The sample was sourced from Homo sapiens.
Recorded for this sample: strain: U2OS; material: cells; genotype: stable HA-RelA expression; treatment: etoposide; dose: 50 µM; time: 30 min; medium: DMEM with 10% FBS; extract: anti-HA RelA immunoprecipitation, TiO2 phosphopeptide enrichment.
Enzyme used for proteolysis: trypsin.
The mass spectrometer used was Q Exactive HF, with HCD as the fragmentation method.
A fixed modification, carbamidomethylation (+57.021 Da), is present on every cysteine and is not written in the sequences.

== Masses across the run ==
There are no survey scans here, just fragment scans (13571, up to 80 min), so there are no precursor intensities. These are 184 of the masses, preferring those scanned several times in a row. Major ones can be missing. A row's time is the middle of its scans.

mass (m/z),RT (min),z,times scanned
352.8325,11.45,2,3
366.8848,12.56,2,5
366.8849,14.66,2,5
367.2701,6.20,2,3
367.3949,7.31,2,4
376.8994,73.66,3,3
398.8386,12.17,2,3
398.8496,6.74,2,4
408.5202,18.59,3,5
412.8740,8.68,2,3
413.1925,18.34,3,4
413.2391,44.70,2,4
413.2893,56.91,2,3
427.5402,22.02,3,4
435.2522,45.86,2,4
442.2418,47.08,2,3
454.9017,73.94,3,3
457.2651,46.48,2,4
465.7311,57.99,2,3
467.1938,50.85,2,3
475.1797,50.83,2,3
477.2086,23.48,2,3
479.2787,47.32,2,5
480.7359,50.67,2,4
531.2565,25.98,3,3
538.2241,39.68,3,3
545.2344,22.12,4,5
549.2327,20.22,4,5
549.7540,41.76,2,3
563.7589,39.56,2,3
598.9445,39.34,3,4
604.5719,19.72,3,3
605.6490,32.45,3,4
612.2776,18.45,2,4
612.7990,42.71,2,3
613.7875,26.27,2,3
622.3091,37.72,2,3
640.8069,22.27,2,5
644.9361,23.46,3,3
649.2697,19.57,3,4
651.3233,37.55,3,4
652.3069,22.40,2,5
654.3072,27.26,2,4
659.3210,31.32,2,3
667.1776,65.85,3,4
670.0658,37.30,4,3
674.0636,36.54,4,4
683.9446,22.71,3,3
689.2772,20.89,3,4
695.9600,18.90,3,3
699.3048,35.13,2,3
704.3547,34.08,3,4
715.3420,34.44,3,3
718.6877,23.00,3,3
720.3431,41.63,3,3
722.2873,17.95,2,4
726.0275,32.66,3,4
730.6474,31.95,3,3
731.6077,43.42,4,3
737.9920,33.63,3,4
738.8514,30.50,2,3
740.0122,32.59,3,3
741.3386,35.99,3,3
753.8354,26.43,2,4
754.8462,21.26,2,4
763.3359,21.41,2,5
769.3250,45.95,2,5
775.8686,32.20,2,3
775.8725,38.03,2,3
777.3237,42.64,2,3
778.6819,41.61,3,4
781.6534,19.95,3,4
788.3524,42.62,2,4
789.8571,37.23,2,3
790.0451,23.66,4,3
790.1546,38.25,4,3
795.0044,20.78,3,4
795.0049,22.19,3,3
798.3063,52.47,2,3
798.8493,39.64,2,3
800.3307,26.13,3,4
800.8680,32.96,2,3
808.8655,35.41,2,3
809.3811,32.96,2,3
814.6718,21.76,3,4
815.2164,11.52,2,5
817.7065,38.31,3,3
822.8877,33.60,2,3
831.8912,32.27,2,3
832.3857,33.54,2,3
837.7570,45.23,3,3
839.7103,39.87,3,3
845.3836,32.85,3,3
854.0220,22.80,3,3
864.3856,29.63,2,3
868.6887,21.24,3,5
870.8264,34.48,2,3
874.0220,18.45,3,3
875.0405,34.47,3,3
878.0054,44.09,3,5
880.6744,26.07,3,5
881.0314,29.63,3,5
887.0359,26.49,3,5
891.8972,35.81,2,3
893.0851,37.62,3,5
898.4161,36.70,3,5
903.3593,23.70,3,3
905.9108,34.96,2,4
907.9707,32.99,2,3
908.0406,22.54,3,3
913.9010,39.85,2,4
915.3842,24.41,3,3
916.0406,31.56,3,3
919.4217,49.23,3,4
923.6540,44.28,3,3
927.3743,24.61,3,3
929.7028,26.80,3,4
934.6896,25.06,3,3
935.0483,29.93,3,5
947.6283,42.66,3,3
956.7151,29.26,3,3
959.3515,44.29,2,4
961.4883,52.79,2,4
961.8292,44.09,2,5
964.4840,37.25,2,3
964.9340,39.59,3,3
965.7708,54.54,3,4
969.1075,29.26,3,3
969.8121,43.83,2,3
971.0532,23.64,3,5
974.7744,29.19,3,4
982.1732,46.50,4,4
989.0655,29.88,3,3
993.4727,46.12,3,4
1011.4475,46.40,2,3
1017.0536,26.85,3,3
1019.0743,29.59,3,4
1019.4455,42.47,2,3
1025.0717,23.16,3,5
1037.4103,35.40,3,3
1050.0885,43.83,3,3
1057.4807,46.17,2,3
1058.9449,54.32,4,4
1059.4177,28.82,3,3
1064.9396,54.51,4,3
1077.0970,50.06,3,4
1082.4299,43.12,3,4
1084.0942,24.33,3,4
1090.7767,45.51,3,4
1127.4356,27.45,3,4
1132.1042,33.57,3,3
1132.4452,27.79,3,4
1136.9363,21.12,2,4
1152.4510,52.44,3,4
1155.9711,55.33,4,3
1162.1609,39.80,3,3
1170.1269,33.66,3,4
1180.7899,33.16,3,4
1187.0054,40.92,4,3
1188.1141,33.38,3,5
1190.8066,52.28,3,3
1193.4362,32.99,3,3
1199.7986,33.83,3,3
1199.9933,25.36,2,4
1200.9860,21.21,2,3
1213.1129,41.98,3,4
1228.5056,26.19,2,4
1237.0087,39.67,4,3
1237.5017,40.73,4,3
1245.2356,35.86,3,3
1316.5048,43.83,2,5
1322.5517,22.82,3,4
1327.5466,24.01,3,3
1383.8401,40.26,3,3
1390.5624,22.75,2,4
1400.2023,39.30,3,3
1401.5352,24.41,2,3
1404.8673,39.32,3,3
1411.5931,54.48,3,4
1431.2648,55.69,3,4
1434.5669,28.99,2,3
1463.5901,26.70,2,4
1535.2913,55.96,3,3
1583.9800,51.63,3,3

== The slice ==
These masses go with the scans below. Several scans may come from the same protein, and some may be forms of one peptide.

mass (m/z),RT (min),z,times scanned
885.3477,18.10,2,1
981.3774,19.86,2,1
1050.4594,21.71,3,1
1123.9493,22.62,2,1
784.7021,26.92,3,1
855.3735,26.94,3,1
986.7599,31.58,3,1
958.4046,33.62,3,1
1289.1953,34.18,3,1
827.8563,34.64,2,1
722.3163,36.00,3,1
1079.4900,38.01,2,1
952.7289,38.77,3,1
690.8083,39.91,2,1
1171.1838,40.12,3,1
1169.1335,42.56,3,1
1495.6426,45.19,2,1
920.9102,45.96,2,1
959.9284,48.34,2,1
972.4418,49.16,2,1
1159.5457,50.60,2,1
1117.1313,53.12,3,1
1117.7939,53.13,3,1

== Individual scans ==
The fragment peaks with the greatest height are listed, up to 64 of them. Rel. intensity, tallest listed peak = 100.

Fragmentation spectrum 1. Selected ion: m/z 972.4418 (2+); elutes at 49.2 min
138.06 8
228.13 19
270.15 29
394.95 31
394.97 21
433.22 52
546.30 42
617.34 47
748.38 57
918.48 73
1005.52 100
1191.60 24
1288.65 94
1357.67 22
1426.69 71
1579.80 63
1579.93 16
Proposed peptides:
#1 SSLNSS[Phospho]PWSGLMALGNSR (confidence 0.90)
From: Dolichyl-diphosphooligosaccharide--protein glycosyltransferase subunit STT3B (STT3B, Q8TCJ2)
Fragment ions: 433.22 (y4); 546.30 (y5); 617.34 (y6); 748.38 (y7); 918.48 (y9); 1005.52 (y10); 1191.60 (y11); 1288.65 (y12); 1357.67 (y13-H3PO4); 270.15 (b3-H2O); 228.13 (LN internal)

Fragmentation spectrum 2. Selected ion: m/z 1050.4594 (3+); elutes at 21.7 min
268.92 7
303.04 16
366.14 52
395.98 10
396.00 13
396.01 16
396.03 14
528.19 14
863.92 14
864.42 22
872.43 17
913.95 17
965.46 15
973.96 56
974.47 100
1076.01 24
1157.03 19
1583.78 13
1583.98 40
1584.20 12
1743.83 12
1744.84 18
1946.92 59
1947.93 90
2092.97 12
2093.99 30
Proposed peptides: not identified

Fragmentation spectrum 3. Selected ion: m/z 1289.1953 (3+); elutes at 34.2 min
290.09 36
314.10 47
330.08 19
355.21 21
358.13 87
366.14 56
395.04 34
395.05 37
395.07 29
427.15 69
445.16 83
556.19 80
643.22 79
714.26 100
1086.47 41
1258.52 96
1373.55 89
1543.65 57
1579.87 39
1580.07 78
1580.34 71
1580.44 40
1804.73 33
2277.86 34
Proposed peptides:
#1 [Acetyl]-AEDSESAASQQSLELDDQDTCGIDGDNEEETEHAK (confidence 0.90)
From: Glycylpeptide N-tetradecanoyltransferase 2 (NMT2, O60551)
Fragment ions: 355.21 (y3); 1086.47 (y9); 1258.52 (y11); 1373.55 (y12); 1543.65 (y14); 1804.73 (y16); 2277.86 (y20); 358.13 (b3); 445.16 (b4); 427.15 (b4-H2O); 556.19 (b5-H2O); 643.22 (b6-H2O); 714.26 (b7-H2O)

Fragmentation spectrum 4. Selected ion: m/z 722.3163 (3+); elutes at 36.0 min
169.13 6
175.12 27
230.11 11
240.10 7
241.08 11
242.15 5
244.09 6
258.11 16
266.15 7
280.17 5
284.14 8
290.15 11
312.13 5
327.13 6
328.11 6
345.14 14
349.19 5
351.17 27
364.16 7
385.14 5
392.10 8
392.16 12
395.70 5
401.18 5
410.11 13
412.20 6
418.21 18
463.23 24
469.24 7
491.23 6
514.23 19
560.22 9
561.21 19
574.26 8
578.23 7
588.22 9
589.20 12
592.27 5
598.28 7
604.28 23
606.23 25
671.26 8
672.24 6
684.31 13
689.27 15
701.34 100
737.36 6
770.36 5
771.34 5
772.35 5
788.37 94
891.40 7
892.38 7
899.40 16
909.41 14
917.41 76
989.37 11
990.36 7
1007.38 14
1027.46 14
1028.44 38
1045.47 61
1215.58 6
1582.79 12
Proposed peptides:
#1 QNS[Phospho]PVTQDGIQESPWQDR (confidence 0.99)
From: Breast cancer anti-estrogen resistance protein 3 (BCAR3, O75815)
Fragment ions: 175.12 (y1); 290.15 (y2); 418.21 (y3); 604.28 (y4); 701.34 (y5); 351.17 (y5^2+); 788.37 (y6); 917.41 (y7); 1045.47 (y8); 1215.58 (y10); 410.11 (b3); 606.23 (b5); 1007.38 (b9); 401.18 (y3-NH3); 684.31 (y5-NH3); 770.36 (y6-H2O); 771.34 (y6-NH3); 899.40 (y7-H2O); 1027.46 (y8-H2O); 1028.44 (y8-NH3); 514.23 (y8-H2O^2+); 312.13 (b3-H3PO4); 392.10 (b3-H2O); 588.22 (b5-H2O); 589.20 (b5-NH3); 689.27 (b6-H2O); 737.36 (b7-H3PO4); 909.41 (b9-H3PO4); 989.37 (b9-H2O); 990.36 (b9-NH3); 578.23 (a5); 230.11 (TQ internal); 240.10 (QE-H2O internal); 242.15 (IQ internal); 244.09 (QD internal); 258.11 (QE internal); 284.14 (PW internal); 327.13 (TQD-H2O internal); 345.14 (TQD internal); 412.20 (PWQ internal); 598.28 (PVTQDG internal)

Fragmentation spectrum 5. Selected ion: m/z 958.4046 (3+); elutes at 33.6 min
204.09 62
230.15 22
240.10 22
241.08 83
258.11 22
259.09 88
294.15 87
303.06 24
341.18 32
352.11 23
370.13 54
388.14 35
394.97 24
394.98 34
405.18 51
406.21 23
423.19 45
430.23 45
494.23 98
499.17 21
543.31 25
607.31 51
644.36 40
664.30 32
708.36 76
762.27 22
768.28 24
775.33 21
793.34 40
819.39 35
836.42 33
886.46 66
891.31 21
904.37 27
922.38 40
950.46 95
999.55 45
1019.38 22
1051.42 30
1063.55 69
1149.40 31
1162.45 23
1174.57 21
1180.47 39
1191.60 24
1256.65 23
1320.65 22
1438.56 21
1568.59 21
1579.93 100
Proposed peptides:
#1 QPS[Phospho]KEEEEEEEEEQLNQTLAEM[Oxidation]K (confidence 0.90)
From: pre-rRNA 2'-O-ribose RNA methyltransferase FTSJ3 (FTSJ3, Q8IY81)
Fragment ions: 294.15 (y2); 423.19 (y3); 494.23 (y4); 607.31 (y5); 708.36 (y6); 836.42 (y7); 950.46 (y8); 1063.55 (y9); 1191.60 (y10); 1320.65 (y11); 230.15 (y2-CH4SO); 405.18 (y3-H2O); 430.23 (y4-CH4SO); 543.31 (y5-CH4SO); 644.36 (y6-CH4SO); 819.39 (y7-NH3); 886.46 (y8-CH4SO); 999.55 (y9-CH4SO); 1174.57 (y10-NH3); 1256.65 (y11-CH4SO); 762.27 (b6-NH3); 891.31 (b7-NH3); 1149.40 (b9-NH3); 768.28 (b12-H2O^2+); 240.10 (EQ-H2O internal); 241.08 (EE-H2O internal); 258.11 (EQ internal); 259.09 (EE internal); 370.13 (EEE-H2O internal); 388.14 (EEE internal)

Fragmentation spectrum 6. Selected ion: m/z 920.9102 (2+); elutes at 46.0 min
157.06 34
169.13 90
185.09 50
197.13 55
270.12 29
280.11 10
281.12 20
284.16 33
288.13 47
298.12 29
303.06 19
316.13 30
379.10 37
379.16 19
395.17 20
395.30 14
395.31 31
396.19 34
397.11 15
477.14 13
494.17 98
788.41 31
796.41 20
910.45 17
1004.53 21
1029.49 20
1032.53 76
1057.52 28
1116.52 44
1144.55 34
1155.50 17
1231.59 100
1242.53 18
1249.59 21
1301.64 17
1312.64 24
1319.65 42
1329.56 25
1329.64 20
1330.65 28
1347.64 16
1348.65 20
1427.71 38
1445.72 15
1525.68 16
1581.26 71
Proposed peptides:
#1 EWPVSSFNRPFPNS[Phospho]P (confidence 0.99)
From: Myb/SANT-like DNA-binding domain-containing protein 3 (MSANTD3, Q96H12)
Fragment ions: 397.11 (y3); 494.17 (y4); 1155.50 (y9); 1242.53 (y10); 1329.56 (y11); 1525.68 (y13); 316.13 (b2); 1347.64 (b11); 185.09 (y2-H3PO4); 379.10 (y3-H2O); 396.19 (y4-H3PO4); 477.14 (y4-NH3); 796.41 (y7-H3PO4); 910.45 (y8-H3PO4); 1057.52 (y9-H3PO4); 1144.55 (y10-H3PO4); 1231.59 (y11-H3PO4); 1330.65 (y12-H3PO4); 1427.71 (y13-H3PO4); 298.12 (b2-H2O); 395.17 (b3-H2O); 1329.64 (b11-H2O); 288.13 (a2); 1319.65 (a11); 169.13 (PV-CO internal); 197.13 (PV internal); 284.16 (PVS internal); 1348.65 (b11 M+1)

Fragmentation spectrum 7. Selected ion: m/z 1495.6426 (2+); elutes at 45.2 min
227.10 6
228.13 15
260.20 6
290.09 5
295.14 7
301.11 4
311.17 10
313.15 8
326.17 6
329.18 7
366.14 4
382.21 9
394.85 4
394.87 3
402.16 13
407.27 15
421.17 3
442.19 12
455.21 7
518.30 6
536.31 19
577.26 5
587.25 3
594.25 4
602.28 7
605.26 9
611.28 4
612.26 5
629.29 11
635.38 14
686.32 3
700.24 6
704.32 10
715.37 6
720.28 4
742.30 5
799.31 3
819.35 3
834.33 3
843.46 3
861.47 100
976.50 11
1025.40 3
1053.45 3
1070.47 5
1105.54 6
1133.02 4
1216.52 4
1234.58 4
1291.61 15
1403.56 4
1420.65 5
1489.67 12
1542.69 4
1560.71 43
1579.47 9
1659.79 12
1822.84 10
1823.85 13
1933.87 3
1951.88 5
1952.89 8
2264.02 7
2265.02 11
Proposed peptides:
#1 NLTANDPSQEYVAS[Phospho]EGEEDPEVEFLK (confidence 0.99)
From: Corepressor interacting with RBPJ 1 (CIR1, Q86X95)
Fragment ions: 260.20 (y2); 407.27 (y3); 536.31 (y4); 635.38 (y5); 861.47 (y7); 976.50 (y8); 1105.54 (y9); 1234.58 (y10); 1291.61 (y11); 1420.65 (y12); 228.13 (b2); 329.18 (b3); 629.29 (b6); 1070.47 (b10); 518.30 (y4-H2O); 843.46 (y7-H2O); 1489.67 (y13-H3PO4); 1560.71 (y14-H3PO4); 1659.79 (y15-H3PO4); 1822.84 (y16-H3PO4); 1951.88 (y17-H3PO4); 2264.02 (y20-H3PO4); 311.17 (b3-H2O); 382.21 (b4-H2O); 611.28 (b6-H2O); 612.26 (b6-NH3); 1053.45 (b10-NH3); 1216.52 (b11-NH3); 227.10 (PE internal); 295.14 (PSQ-H2O internal); 301.11 (AND internal); 313.15 (PSQ internal); 326.17 (PEV internal); 402.16 (TAND internal); 421.17 (QEY internal); 442.19 (PSQE internal); 455.21 (PEVE internal); 602.28 (PEVEF internal); 605.26 (PSQEY internal); 704.32 (PSQEYV internal); 715.37 (PEVEFL internal); 1823.85 (y16-H3PO4 M+1); 1952.89 (y17-H3PO4 M+1); 2265.02 (y20-H3PO4 M+1)

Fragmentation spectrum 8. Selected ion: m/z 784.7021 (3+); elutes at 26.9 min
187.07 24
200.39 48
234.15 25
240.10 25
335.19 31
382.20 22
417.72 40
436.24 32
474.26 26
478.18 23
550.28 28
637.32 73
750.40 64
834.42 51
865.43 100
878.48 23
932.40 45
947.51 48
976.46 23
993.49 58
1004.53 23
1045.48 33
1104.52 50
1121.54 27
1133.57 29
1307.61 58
Proposed peptides:
#1 S[Phospho]PGRPTQGALGEQQDLSNTTSK (confidence 0.85)
#2 SPGRPT[Phospho]QGALGEQQDLSNTTSK (confidence 0.10)
Localization is not certain.
From: Transcriptional activator GLI3 (GLI3, P10071)
Fragment ions (first sequence): 234.15 (y2); 335.19 (y3); 436.24 (y4); 550.28 (y5); 637.32 (y6); 750.40 (y7); 865.43 (y8); 993.49 (y9); 1121.54 (y10); 1307.61 (y12); 478.18 (b4); 932.40 (b9); 1045.48 (b10); 976.46 (y9-NH3); 1104.52 (y10-NH3); 382.20 (b8-H3PO4^2+); 834.42 (b9-H3PO4); 417.72 (b9-H3PO4^2+); 947.51 (b10-H3PO4); 474.26 (b10-H3PO4^2+); 1004.53 (b11-H3PO4); 1133.57 (b12-H3PO4); 187.07 (GE internal)

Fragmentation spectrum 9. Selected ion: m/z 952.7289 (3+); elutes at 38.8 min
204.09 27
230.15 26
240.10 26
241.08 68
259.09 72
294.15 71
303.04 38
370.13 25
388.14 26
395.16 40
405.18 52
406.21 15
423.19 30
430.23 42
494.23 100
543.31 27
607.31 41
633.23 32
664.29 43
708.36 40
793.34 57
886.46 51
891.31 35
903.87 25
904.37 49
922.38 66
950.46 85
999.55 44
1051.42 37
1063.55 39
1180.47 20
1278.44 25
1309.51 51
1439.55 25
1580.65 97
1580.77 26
Against scan 5, the neutral mass is about 17.03 Da lighter. Recurring here: that scan's y2, y3, y4, y5, y6, y8 and y9.
Proposed peptides:
#1 [Gln->pyro-Glu]-QPS[Phospho]KEEEEEEEEEQLNQTLAEM[Oxidation]K (confidence 0.99)
From: pre-rRNA 2'-O-ribose RNA methyltransferase FTSJ3 (FTSJ3, Q8IY81)
Fragment ions: 294.15 (y2); 423.19 (y3); 494.23 (y4); 607.31 (y5); 708.36 (y6); 950.46 (y8); 1063.55 (y9); 633.23 (b5); 891.31 (b7); 1278.44 (b10); 230.15 (y2-CH4SO); 405.18 (y3-H2O); 430.23 (y4-CH4SO); 543.31 (y5-CH4SO); 886.46 (y8-CH4SO); 999.55 (y9-CH4SO); 406.21 (b4-H3PO4); 664.29 (b6-H3PO4); 793.34 (b7-H3PO4); 922.38 (b8-H3PO4); 1051.42 (b9-H3PO4); 1180.47 (b10-H3PO4); 1309.51 (b11-H3PO4); 241.08 (EE-H2O internal); 259.09 (EE internal); 370.13 (EEE-H2O internal); 388.14 (EEE internal)

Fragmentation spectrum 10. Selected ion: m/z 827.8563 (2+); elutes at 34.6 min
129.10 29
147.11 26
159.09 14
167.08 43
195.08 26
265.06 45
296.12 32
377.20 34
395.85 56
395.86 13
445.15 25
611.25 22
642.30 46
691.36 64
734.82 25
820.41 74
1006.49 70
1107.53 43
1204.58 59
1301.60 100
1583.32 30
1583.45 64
Proposed peptides:
#1 GEPS[Phospho]PTWESNITEK (confidence 0.99)
From: Histone-lysine N-methyltransferase SETD5 (SETD5, Q9C0A6)
Fragment ions: 147.11 (y1); 377.20 (y3); 691.36 (y6); 820.41 (y7); 1006.49 (y8); 1107.53 (y9); 1204.58 (y10); 734.82 (y12^2+); 129.10 (y1-H2O); 265.06 (PS[Phospho] internal); 159.09 (imm W)

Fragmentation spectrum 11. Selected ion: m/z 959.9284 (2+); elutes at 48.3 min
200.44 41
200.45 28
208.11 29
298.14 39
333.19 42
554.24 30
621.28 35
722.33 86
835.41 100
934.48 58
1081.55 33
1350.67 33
Proposed peptides:
#1 DSLSS[Phospho]PGNFVLTCQWK (confidence 0.60)
#2 DSLS[Phospho]SPGNFVLTCQWK (confidence 0.15)
#3 DS[Phospho]LSSPGNFVLTCQWK (confidence 0.15)
Localization is not certain.
From: Breast cancer anti-estrogen resistance protein 3 (BCAR3, O75815)
Fragment ions (first sequence): 333.19 (y2); 621.28 (y4); 722.33 (y5); 835.41 (y6); 934.48 (y7); 1081.55 (y8); 298.14 (b3-H2O)

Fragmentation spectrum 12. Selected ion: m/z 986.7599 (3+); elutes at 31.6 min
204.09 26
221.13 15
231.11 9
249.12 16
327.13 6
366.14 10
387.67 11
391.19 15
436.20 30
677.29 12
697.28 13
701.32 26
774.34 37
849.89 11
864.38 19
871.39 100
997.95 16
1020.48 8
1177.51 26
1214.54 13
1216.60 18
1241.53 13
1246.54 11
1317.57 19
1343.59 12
Proposed peptides:
#1 FTIDSDAVSASS[Phospho]PEKESQQPPGGGDTDR (confidence 0.50)
#2 FTIDSDAVSAS[Phospho]SPEKESQQPPGGGDTDR (confidence 0.15)
#3 FTIDSDAVS[Phospho]ASSPEKESQQPPGGGDTDR (confidence 0.10)
#4 FTIDS[Phospho]DAVSASSPEKESQQPPGGGDTDR (confidence 0.10)
Localization is not certain.
From: Rho guanine nucleotide exchange factor TIAM1 (TIAM1, Q13009)
Fragment ions (first sequence): 391.19 (y3); 677.29 (y7); 774.34 (y8); 387.67 (y8^2+); 871.39 (y9); 436.20 (y9^2+); 1214.54 (y12); 1343.59 (y13); 1241.53 (y24^2+); 249.12 (b2); 231.11 (b2-H2O); 221.13 (a2)

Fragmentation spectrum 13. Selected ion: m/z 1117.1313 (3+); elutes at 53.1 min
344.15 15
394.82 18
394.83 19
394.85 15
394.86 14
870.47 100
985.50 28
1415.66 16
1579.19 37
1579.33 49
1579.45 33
Proposed peptides:
#1 DDIY[Phospho]VSDVEDDGDDTSLDSDLDPEELAGVR (confidence 0.25)
#2 DDIYVS[Phospho]DVEDDGDDTSLDSDLDPEELAGVR (confidence 0.15)
#3 DDIYVSDVEDDGDDTS[Phospho]LDSDLDPEELAGVR (confidence 0.15)
#4 other (confidence 0.45)
Localization is not certain.
From: pre-rRNA 2'-O-ribose RNA methyltransferase FTSJ3 (FTSJ3, Q8IY81), if the peptide is right
Fragment ions (first sequence): 870.47 (y8); 985.50 (y9); 1415.66 (y13); 344.15 (b3)

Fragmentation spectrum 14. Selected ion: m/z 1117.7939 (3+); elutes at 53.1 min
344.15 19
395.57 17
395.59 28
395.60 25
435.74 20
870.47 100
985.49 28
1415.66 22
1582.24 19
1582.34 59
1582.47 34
Proposed peptides:
#1 DDIYVS[Phospho]DVEDDGDDTSLDSDLDPEELAGVR as its M+2 isotope (confidence 0.20)
#2 DDIY[Phospho]VSDVEDDGDDTSLDSDLDPEELAGVR as its M+2 isotope (confidence 0.15)
#3 DDIYVSDVEDDGDDTS[Phospho]LDSDLDPEELAGVR as its M+2 isotope (confidence 0.15)
#4 DDIYVSDVEDDGDDT[Phospho]SLDSDLDPEELAGVR as its M+2 isotope (confidence 0.05)
#5 other (confidence 0.45)
Localization is not certain.
From: pre-rRNA 2'-O-ribose RNA methyltransferase FTSJ3 (FTSJ3, Q8IY81), if the peptide is right
Fragment ions (first sequence): 870.47 (y8); 435.74 (y8^2+); 985.49 (y9); 1415.66 (y13); 344.15 (b3)

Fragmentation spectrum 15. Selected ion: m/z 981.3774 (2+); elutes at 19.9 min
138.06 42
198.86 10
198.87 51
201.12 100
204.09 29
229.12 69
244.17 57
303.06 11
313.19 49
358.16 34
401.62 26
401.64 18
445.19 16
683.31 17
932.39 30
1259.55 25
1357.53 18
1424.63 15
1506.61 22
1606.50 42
Proposed peptides:
#1 DLESCSDDDNQGSKS[Phospho]PK (confidence 0.90)
From: G patch domain-containing protein 4 (GPATCH4, Q5T3I0)
Fragment ions: 244.17 (y2); 683.31 (y6); 1357.53 (y12); 229.12 (b2); 358.16 (b3); 445.19 (b4); 313.19 (y3-H3PO4); 1259.55 (y12-H3PO4); 1506.61 (y14-H3PO4); 201.12 (a2); 932.39 (parent-H3PO4^2+)

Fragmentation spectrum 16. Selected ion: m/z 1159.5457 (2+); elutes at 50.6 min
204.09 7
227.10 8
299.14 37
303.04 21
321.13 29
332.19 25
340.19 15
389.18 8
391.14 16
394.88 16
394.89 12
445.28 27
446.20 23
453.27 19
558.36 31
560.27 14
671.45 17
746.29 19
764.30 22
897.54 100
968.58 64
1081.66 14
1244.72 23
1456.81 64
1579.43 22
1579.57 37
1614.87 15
Proposed peptides:
#1 T[Phospho]NTFCGTPDYIAPEILLGQK (confidence 0.45)
#2 TNT[Phospho]FCGTPDYIAPEILLGQK (confidence 0.45)
#3 TNTFCGT[Phospho]PDYIAPEILLGQK (confidence 0.05)
Localization is not certain.
From: Protein kinase C theta type (PRKCQ, Q04759)
Fragment ions (first sequence): 332.19 (y3); 445.28 (y4); 558.36 (y5); 671.45 (y6); 897.54 (y8); 968.58 (y9); 1081.66 (y10); 1244.72 (y11); 1456.81 (y13); 1614.87 (y15); 299.14 (b3-H3PO4); 446.20 (b4-H3PO4); 764.30 (b7-H3PO4); 227.10 (PE internal); 340.19 (PEI internal); 453.27 (PEIL internal); 560.27 (PDYIA internal)

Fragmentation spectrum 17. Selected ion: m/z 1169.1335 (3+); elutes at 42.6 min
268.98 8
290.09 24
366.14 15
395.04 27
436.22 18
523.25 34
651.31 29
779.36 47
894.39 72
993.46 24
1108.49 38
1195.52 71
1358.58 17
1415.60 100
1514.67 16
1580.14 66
Proposed peptides:
#1 ATEDFLGS[Phospho]SSGYSSEDDYVGYSDVDQQSSSSR (confidence 0.15)
#2 ATEDFLGSS[Phospho]SGYSSEDDYVGYSDVDQQSSSSR (confidence 0.15)
#3 ATEDFLGSSS[Phospho]GYSSEDDYVGYSDVDQQSSSSR (confidence 0.15)
#4 ATEDFLGSSSGYS[Phospho]SEDDYVGYSDVDQQSSSSR (confidence 0.15)
#5 other (confidence 0.40)
Localization is not certain.
From: SUN domain-containing protein 2 (SUN2, Q9UH99), if the peptide is right
Fragment ions (first sequence): 436.22 (y4); 523.25 (y5); 651.31 (y6); 779.36 (y7); 894.39 (y8); 993.46 (y9); 1108.49 (y10); 1195.52 (y11); 1358.58 (y12); 1415.60 (y13); 1514.67 (y14)

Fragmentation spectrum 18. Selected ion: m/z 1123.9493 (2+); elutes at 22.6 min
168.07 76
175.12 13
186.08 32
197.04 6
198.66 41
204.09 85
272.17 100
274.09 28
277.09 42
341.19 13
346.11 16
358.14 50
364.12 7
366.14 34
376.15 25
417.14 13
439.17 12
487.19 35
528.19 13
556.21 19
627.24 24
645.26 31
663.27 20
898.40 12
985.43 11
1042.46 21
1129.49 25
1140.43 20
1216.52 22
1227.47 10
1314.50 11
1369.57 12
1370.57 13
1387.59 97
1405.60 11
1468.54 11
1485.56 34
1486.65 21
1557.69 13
Proposed peptides:
#1 EVM[Oxidation]ESAVGNSSGSGQNEES[Phospho]PR (confidence 0.99)
From: F-box only protein 28 (FBXO28, Q9NVF7)
Fragment ions: 175.12 (y1); 272.17 (y2); 439.17 (y3); 1140.43 (y10); 1227.47 (y11); 1314.50 (y12); 1485.56 (y14); 376.15 (b3); 663.27 (b6); 341.19 (y3-H3PO4); 898.40 (y8-H3PO4); 985.43 (y9-H3PO4); 1042.46 (y10-H3PO4); 1129.49 (y11-H3PO4); 1216.52 (y12-H3PO4); 1387.59 (y14-H3PO4); 1468.54 (y14-NH3); 1486.65 (y15-H3PO4); 1557.69 (y16-H3PO4); 358.14 (b3-H2O); 487.19 (b4-H2O); 645.26 (b6-H2O); 277.09 (M[Oxidation]E internal); 346.11 (M[Oxidation]ES-H2O internal); 364.12 (M[Oxidation]ES internal)

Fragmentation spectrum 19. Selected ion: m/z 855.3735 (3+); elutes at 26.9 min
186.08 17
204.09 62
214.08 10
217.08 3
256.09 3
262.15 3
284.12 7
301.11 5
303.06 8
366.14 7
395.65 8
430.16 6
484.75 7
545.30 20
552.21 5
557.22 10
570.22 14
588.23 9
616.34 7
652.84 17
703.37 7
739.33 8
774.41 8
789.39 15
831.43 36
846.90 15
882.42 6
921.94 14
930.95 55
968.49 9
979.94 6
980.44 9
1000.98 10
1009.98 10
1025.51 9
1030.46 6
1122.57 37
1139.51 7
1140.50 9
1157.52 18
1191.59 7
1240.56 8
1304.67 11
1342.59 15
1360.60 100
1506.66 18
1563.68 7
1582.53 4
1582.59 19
Proposed peptides:
#1 SSGSEGTPADTGDLS[Phospho]PGHGASAPSVSR (confidence 0.99)
From: PWWP domain-containing protein 2B (PWWP2B, Q6NUJ5)
Fragment ions: 262.15 (y2); 545.30 (y5); 616.34 (y6); 703.37 (y7); 774.41 (y8); 831.43 (y9); 968.49 (y10); 484.75 (y10^2+); 1025.51 (y11); 1122.57 (y12); 979.94 (y20^2+); 1030.46 (y21^2+); 1191.59 (y13-H3PO4); 1304.67 (y14-H3PO4); 652.84 (y14-H3PO4^2+); 789.39 (y17-H3PO4^2+); 846.90 (y18-H3PO4^2+); 882.42 (y19-H3PO4^2+); 930.95 (y20-H3PO4^2+); 1009.98 (y22-H3PO4^2+); 214.08 (b3-H2O); 301.11 (b4-H2O); 430.16 (b5-H2O); 588.23 (b7-H2O); 217.08 (SE internal); 284.12 (PAD internal); 557.22 (PADTGD internal); 980.44 (y20^2+ M+1)

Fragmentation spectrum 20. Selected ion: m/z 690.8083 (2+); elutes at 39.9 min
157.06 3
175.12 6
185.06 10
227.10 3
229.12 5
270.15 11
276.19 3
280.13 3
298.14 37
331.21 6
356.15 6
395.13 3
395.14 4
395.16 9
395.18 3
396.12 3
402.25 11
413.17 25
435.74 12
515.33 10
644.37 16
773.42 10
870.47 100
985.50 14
Proposed peptides:
#1 S[Phospho]DLDPEELAGVR (confidence 0.99)
From: pre-rRNA 2'-O-ribose RNA methyltransferase FTSJ3 (FTSJ3, Q8IY81)
Fragment ions: 175.12 (y1); 331.21 (y3); 402.25 (y4); 515.33 (y5); 644.37 (y6); 773.42 (y7); 870.47 (y8); 435.74 (y8^2+); 985.50 (y9); 396.12 (b3); 185.06 (b2-H3PO4); 298.14 (b3-H3PO4); 413.17 (b4-H3PO4); 227.10 (PE internal); 229.12 (DL internal); 356.15 (PEE internal)

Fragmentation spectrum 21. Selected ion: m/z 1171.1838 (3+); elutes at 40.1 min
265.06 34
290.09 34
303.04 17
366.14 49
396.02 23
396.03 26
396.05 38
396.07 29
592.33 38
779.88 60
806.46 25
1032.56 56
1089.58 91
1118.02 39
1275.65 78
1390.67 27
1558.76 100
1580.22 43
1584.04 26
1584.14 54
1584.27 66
Proposed peptides:
#1 GEPS[Phospho]PTWESNITEKDSDPADGEGPETLSSALSK (confidence 0.35)
#2 GEPSPTWES[Phospho]NITEKDSDPADGEGPETLSSALSK (confidence 0.10)
#3 GEPSPTWESNIT[Phospho]EKDSDPADGEGPETLSSALSK (confidence 0.05)
#4 GEPSPT[Phospho]WESNITEKDSDPADGEGPETLSSALSK (confidence 0.05)
#5 other (confidence 0.45)
Localization is not certain.
From: Histone-lysine N-methyltransferase SETD5 (SETD5, Q9C0A6), if the peptide is right
Fragment ions (first sequence): 592.33 (y6); 806.46 (y8); 1032.56 (y10); 1089.58 (y11); 1275.65 (y13); 1390.67 (y14); 1558.76 (y16); 779.88 (y16^2+); 265.06 (PS[Phospho] internal)

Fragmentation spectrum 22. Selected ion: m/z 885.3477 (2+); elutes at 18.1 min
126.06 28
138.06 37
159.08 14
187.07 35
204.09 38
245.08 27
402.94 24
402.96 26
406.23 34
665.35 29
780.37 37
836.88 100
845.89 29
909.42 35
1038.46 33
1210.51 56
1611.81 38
Proposed peptides:
#1 GEEDEGDEEDSTAGTTK (confidence 0.90)
From: pre-rRNA 2'-O-ribose RNA methyltransferase FTSJ3 (FTSJ3, Q8IY81)
Fragment ions: 406.23 (y4); 665.35 (y7); 780.37 (y8); 909.42 (y9); 1038.46 (y10); 1210.51 (y12); 187.07 (b2); 159.08 (a2); 245.08 (ED internal)

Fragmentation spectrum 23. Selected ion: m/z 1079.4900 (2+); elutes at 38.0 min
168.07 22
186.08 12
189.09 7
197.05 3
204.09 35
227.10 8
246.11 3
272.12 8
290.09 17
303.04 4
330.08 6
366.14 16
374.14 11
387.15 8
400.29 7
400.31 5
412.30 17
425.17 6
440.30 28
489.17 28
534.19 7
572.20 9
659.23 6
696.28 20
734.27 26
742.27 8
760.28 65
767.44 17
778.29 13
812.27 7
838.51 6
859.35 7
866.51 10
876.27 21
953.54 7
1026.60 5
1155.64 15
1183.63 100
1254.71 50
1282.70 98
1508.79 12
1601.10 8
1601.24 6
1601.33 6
Proposed peptides:
#1 RLAVPTEVSTEVPEM[Oxidation]DTS[Phospho]T (confidence 0.50)
#2 RLAVPTEVSTEVPEM[Oxidation]DT[Phospho]ST (confidence 0.35)
Localization is not certain.
From: Zinc finger protein 593 (ZNF593, O00488)
Fragment ions (first sequence): 876.27 (y7); 440.30 (b4); 767.44 (b7); 866.51 (b8); 953.54 (b9); 1183.63 (b11); 1282.70 (b12); 1508.79 (b14); 189.09 (y2-H3PO4); 778.29 (y7-H3PO4); 812.27 (y7-CH4SO); 412.30 (a4); 838.51 (a8); 1155.64 (a11); 1254.71 (a12); 374.14 (PEM[Oxidation] internal); 489.17 (PEM[Oxidation]D internal)

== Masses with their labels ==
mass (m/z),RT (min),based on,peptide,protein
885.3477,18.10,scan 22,GEEDEGDEEDSTAGTTK,FTSJ3
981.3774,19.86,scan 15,DLESCSDDDNQGSKS[Phospho]PK,GPATCH4
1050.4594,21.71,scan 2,unassigned,-
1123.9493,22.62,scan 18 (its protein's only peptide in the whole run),EVM[Oxidation]ESAVGNSSGSGQNEES[Phospho]PR,FBXO28 (rests on one peptide)
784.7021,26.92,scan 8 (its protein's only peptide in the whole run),S[Phospho]PGRPTQGALGEQQDLSNTTSK (site uncertain),GLI3 (rests on one peptide)
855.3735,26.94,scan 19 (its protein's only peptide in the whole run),SSGSEGTPADTGDLS[Phospho]PGHGASAPSVSR,PWWP2B (rests on one peptide)
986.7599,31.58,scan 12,FTIDSDAVSASS[Phospho]PEKESQQPPGGGDTDR (site uncertain),TIAM1
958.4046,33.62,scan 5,QPS[Phospho]KEEEEEEEEEQLNQTLAEM[Oxidation]K,FTSJ3
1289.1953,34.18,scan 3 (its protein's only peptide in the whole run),[Acetyl]-AEDSESAASQQSLELDDQDTCGIDGDNEEETEHAK,NMT2 (rests on one peptide)
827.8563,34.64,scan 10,GEPS[Phospho]PTWESNITEK,SETD5
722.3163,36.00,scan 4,QNS[Phospho]PVTQDGIQESPWQDR,BCAR3
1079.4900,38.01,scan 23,RLAVPTEVSTEVPEM[Oxidation]DTS[Phospho]T (site uncertain),ZNF593
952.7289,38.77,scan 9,[Gln->pyro-Glu]-QPS[Phospho]KEEEEEEEEEQLNQTLAEM[Oxidation]K,FTSJ3
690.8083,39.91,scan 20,S[Phospho]DLDPEELAGVR,FTSJ3
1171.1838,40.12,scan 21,GEPS[Phospho]PTWESNITEKDSDPADGEGPETLSSALSK (only a guess),"SETD5, if the peptide is right"
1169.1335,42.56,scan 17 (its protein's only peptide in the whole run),ATEDFLGS[Phospho]SSGYSSEDDYVGYSDVDQQSSSSR (only a guess),"SUN2, if the peptide is right (rests on one peptide)"
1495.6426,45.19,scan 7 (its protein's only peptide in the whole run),NLTANDPSQEYVAS[Phospho]EGEEDPEVEFLK,CIR1 (rests on one peptide)
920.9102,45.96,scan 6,EWPVSSFNRPFPNS[Phospho]P,MSANTD3
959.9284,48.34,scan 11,DSLSS[Phospho]PGNFVLTCQWK (site uncertain),BCAR3
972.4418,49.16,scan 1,SSLNSS[Phospho]PWSGLMALGNSR,STT3B
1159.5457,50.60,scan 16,T[Phospho]NTFCGTPDYIAPEILLGQK (site uncertain),PRKCQ
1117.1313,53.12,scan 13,DDIY[Phospho]VSDVEDDGDDTSLDSDLDPEELAGVR (only a guess),"FTSJ3, if the peptide is right"
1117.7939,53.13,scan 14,DDIYVS[Phospho]DVEDDGDDTSLDSDLDPEELAGVR as its M+2 isotope (only a guess),"FTSJ3, if the peptide is right"

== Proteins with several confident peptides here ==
- Scans 4 and 11: 2 peptides of Breast cancer anti-estrogen resistance protein 3 (BCAR3, O75815). These scans cover residues 81-98 and 178-193 of its 825 residues.
- Scans 5, 9, 20 and 22: 3 peptides of pre-rRNA 2'-O-ribose RNA methyltransferase FTSJ3 (FTSJ3, Q8IY81). These scans cover residues 337-376 and 471-482 of its 847 residues. Scans 13 and 14 may belong here too.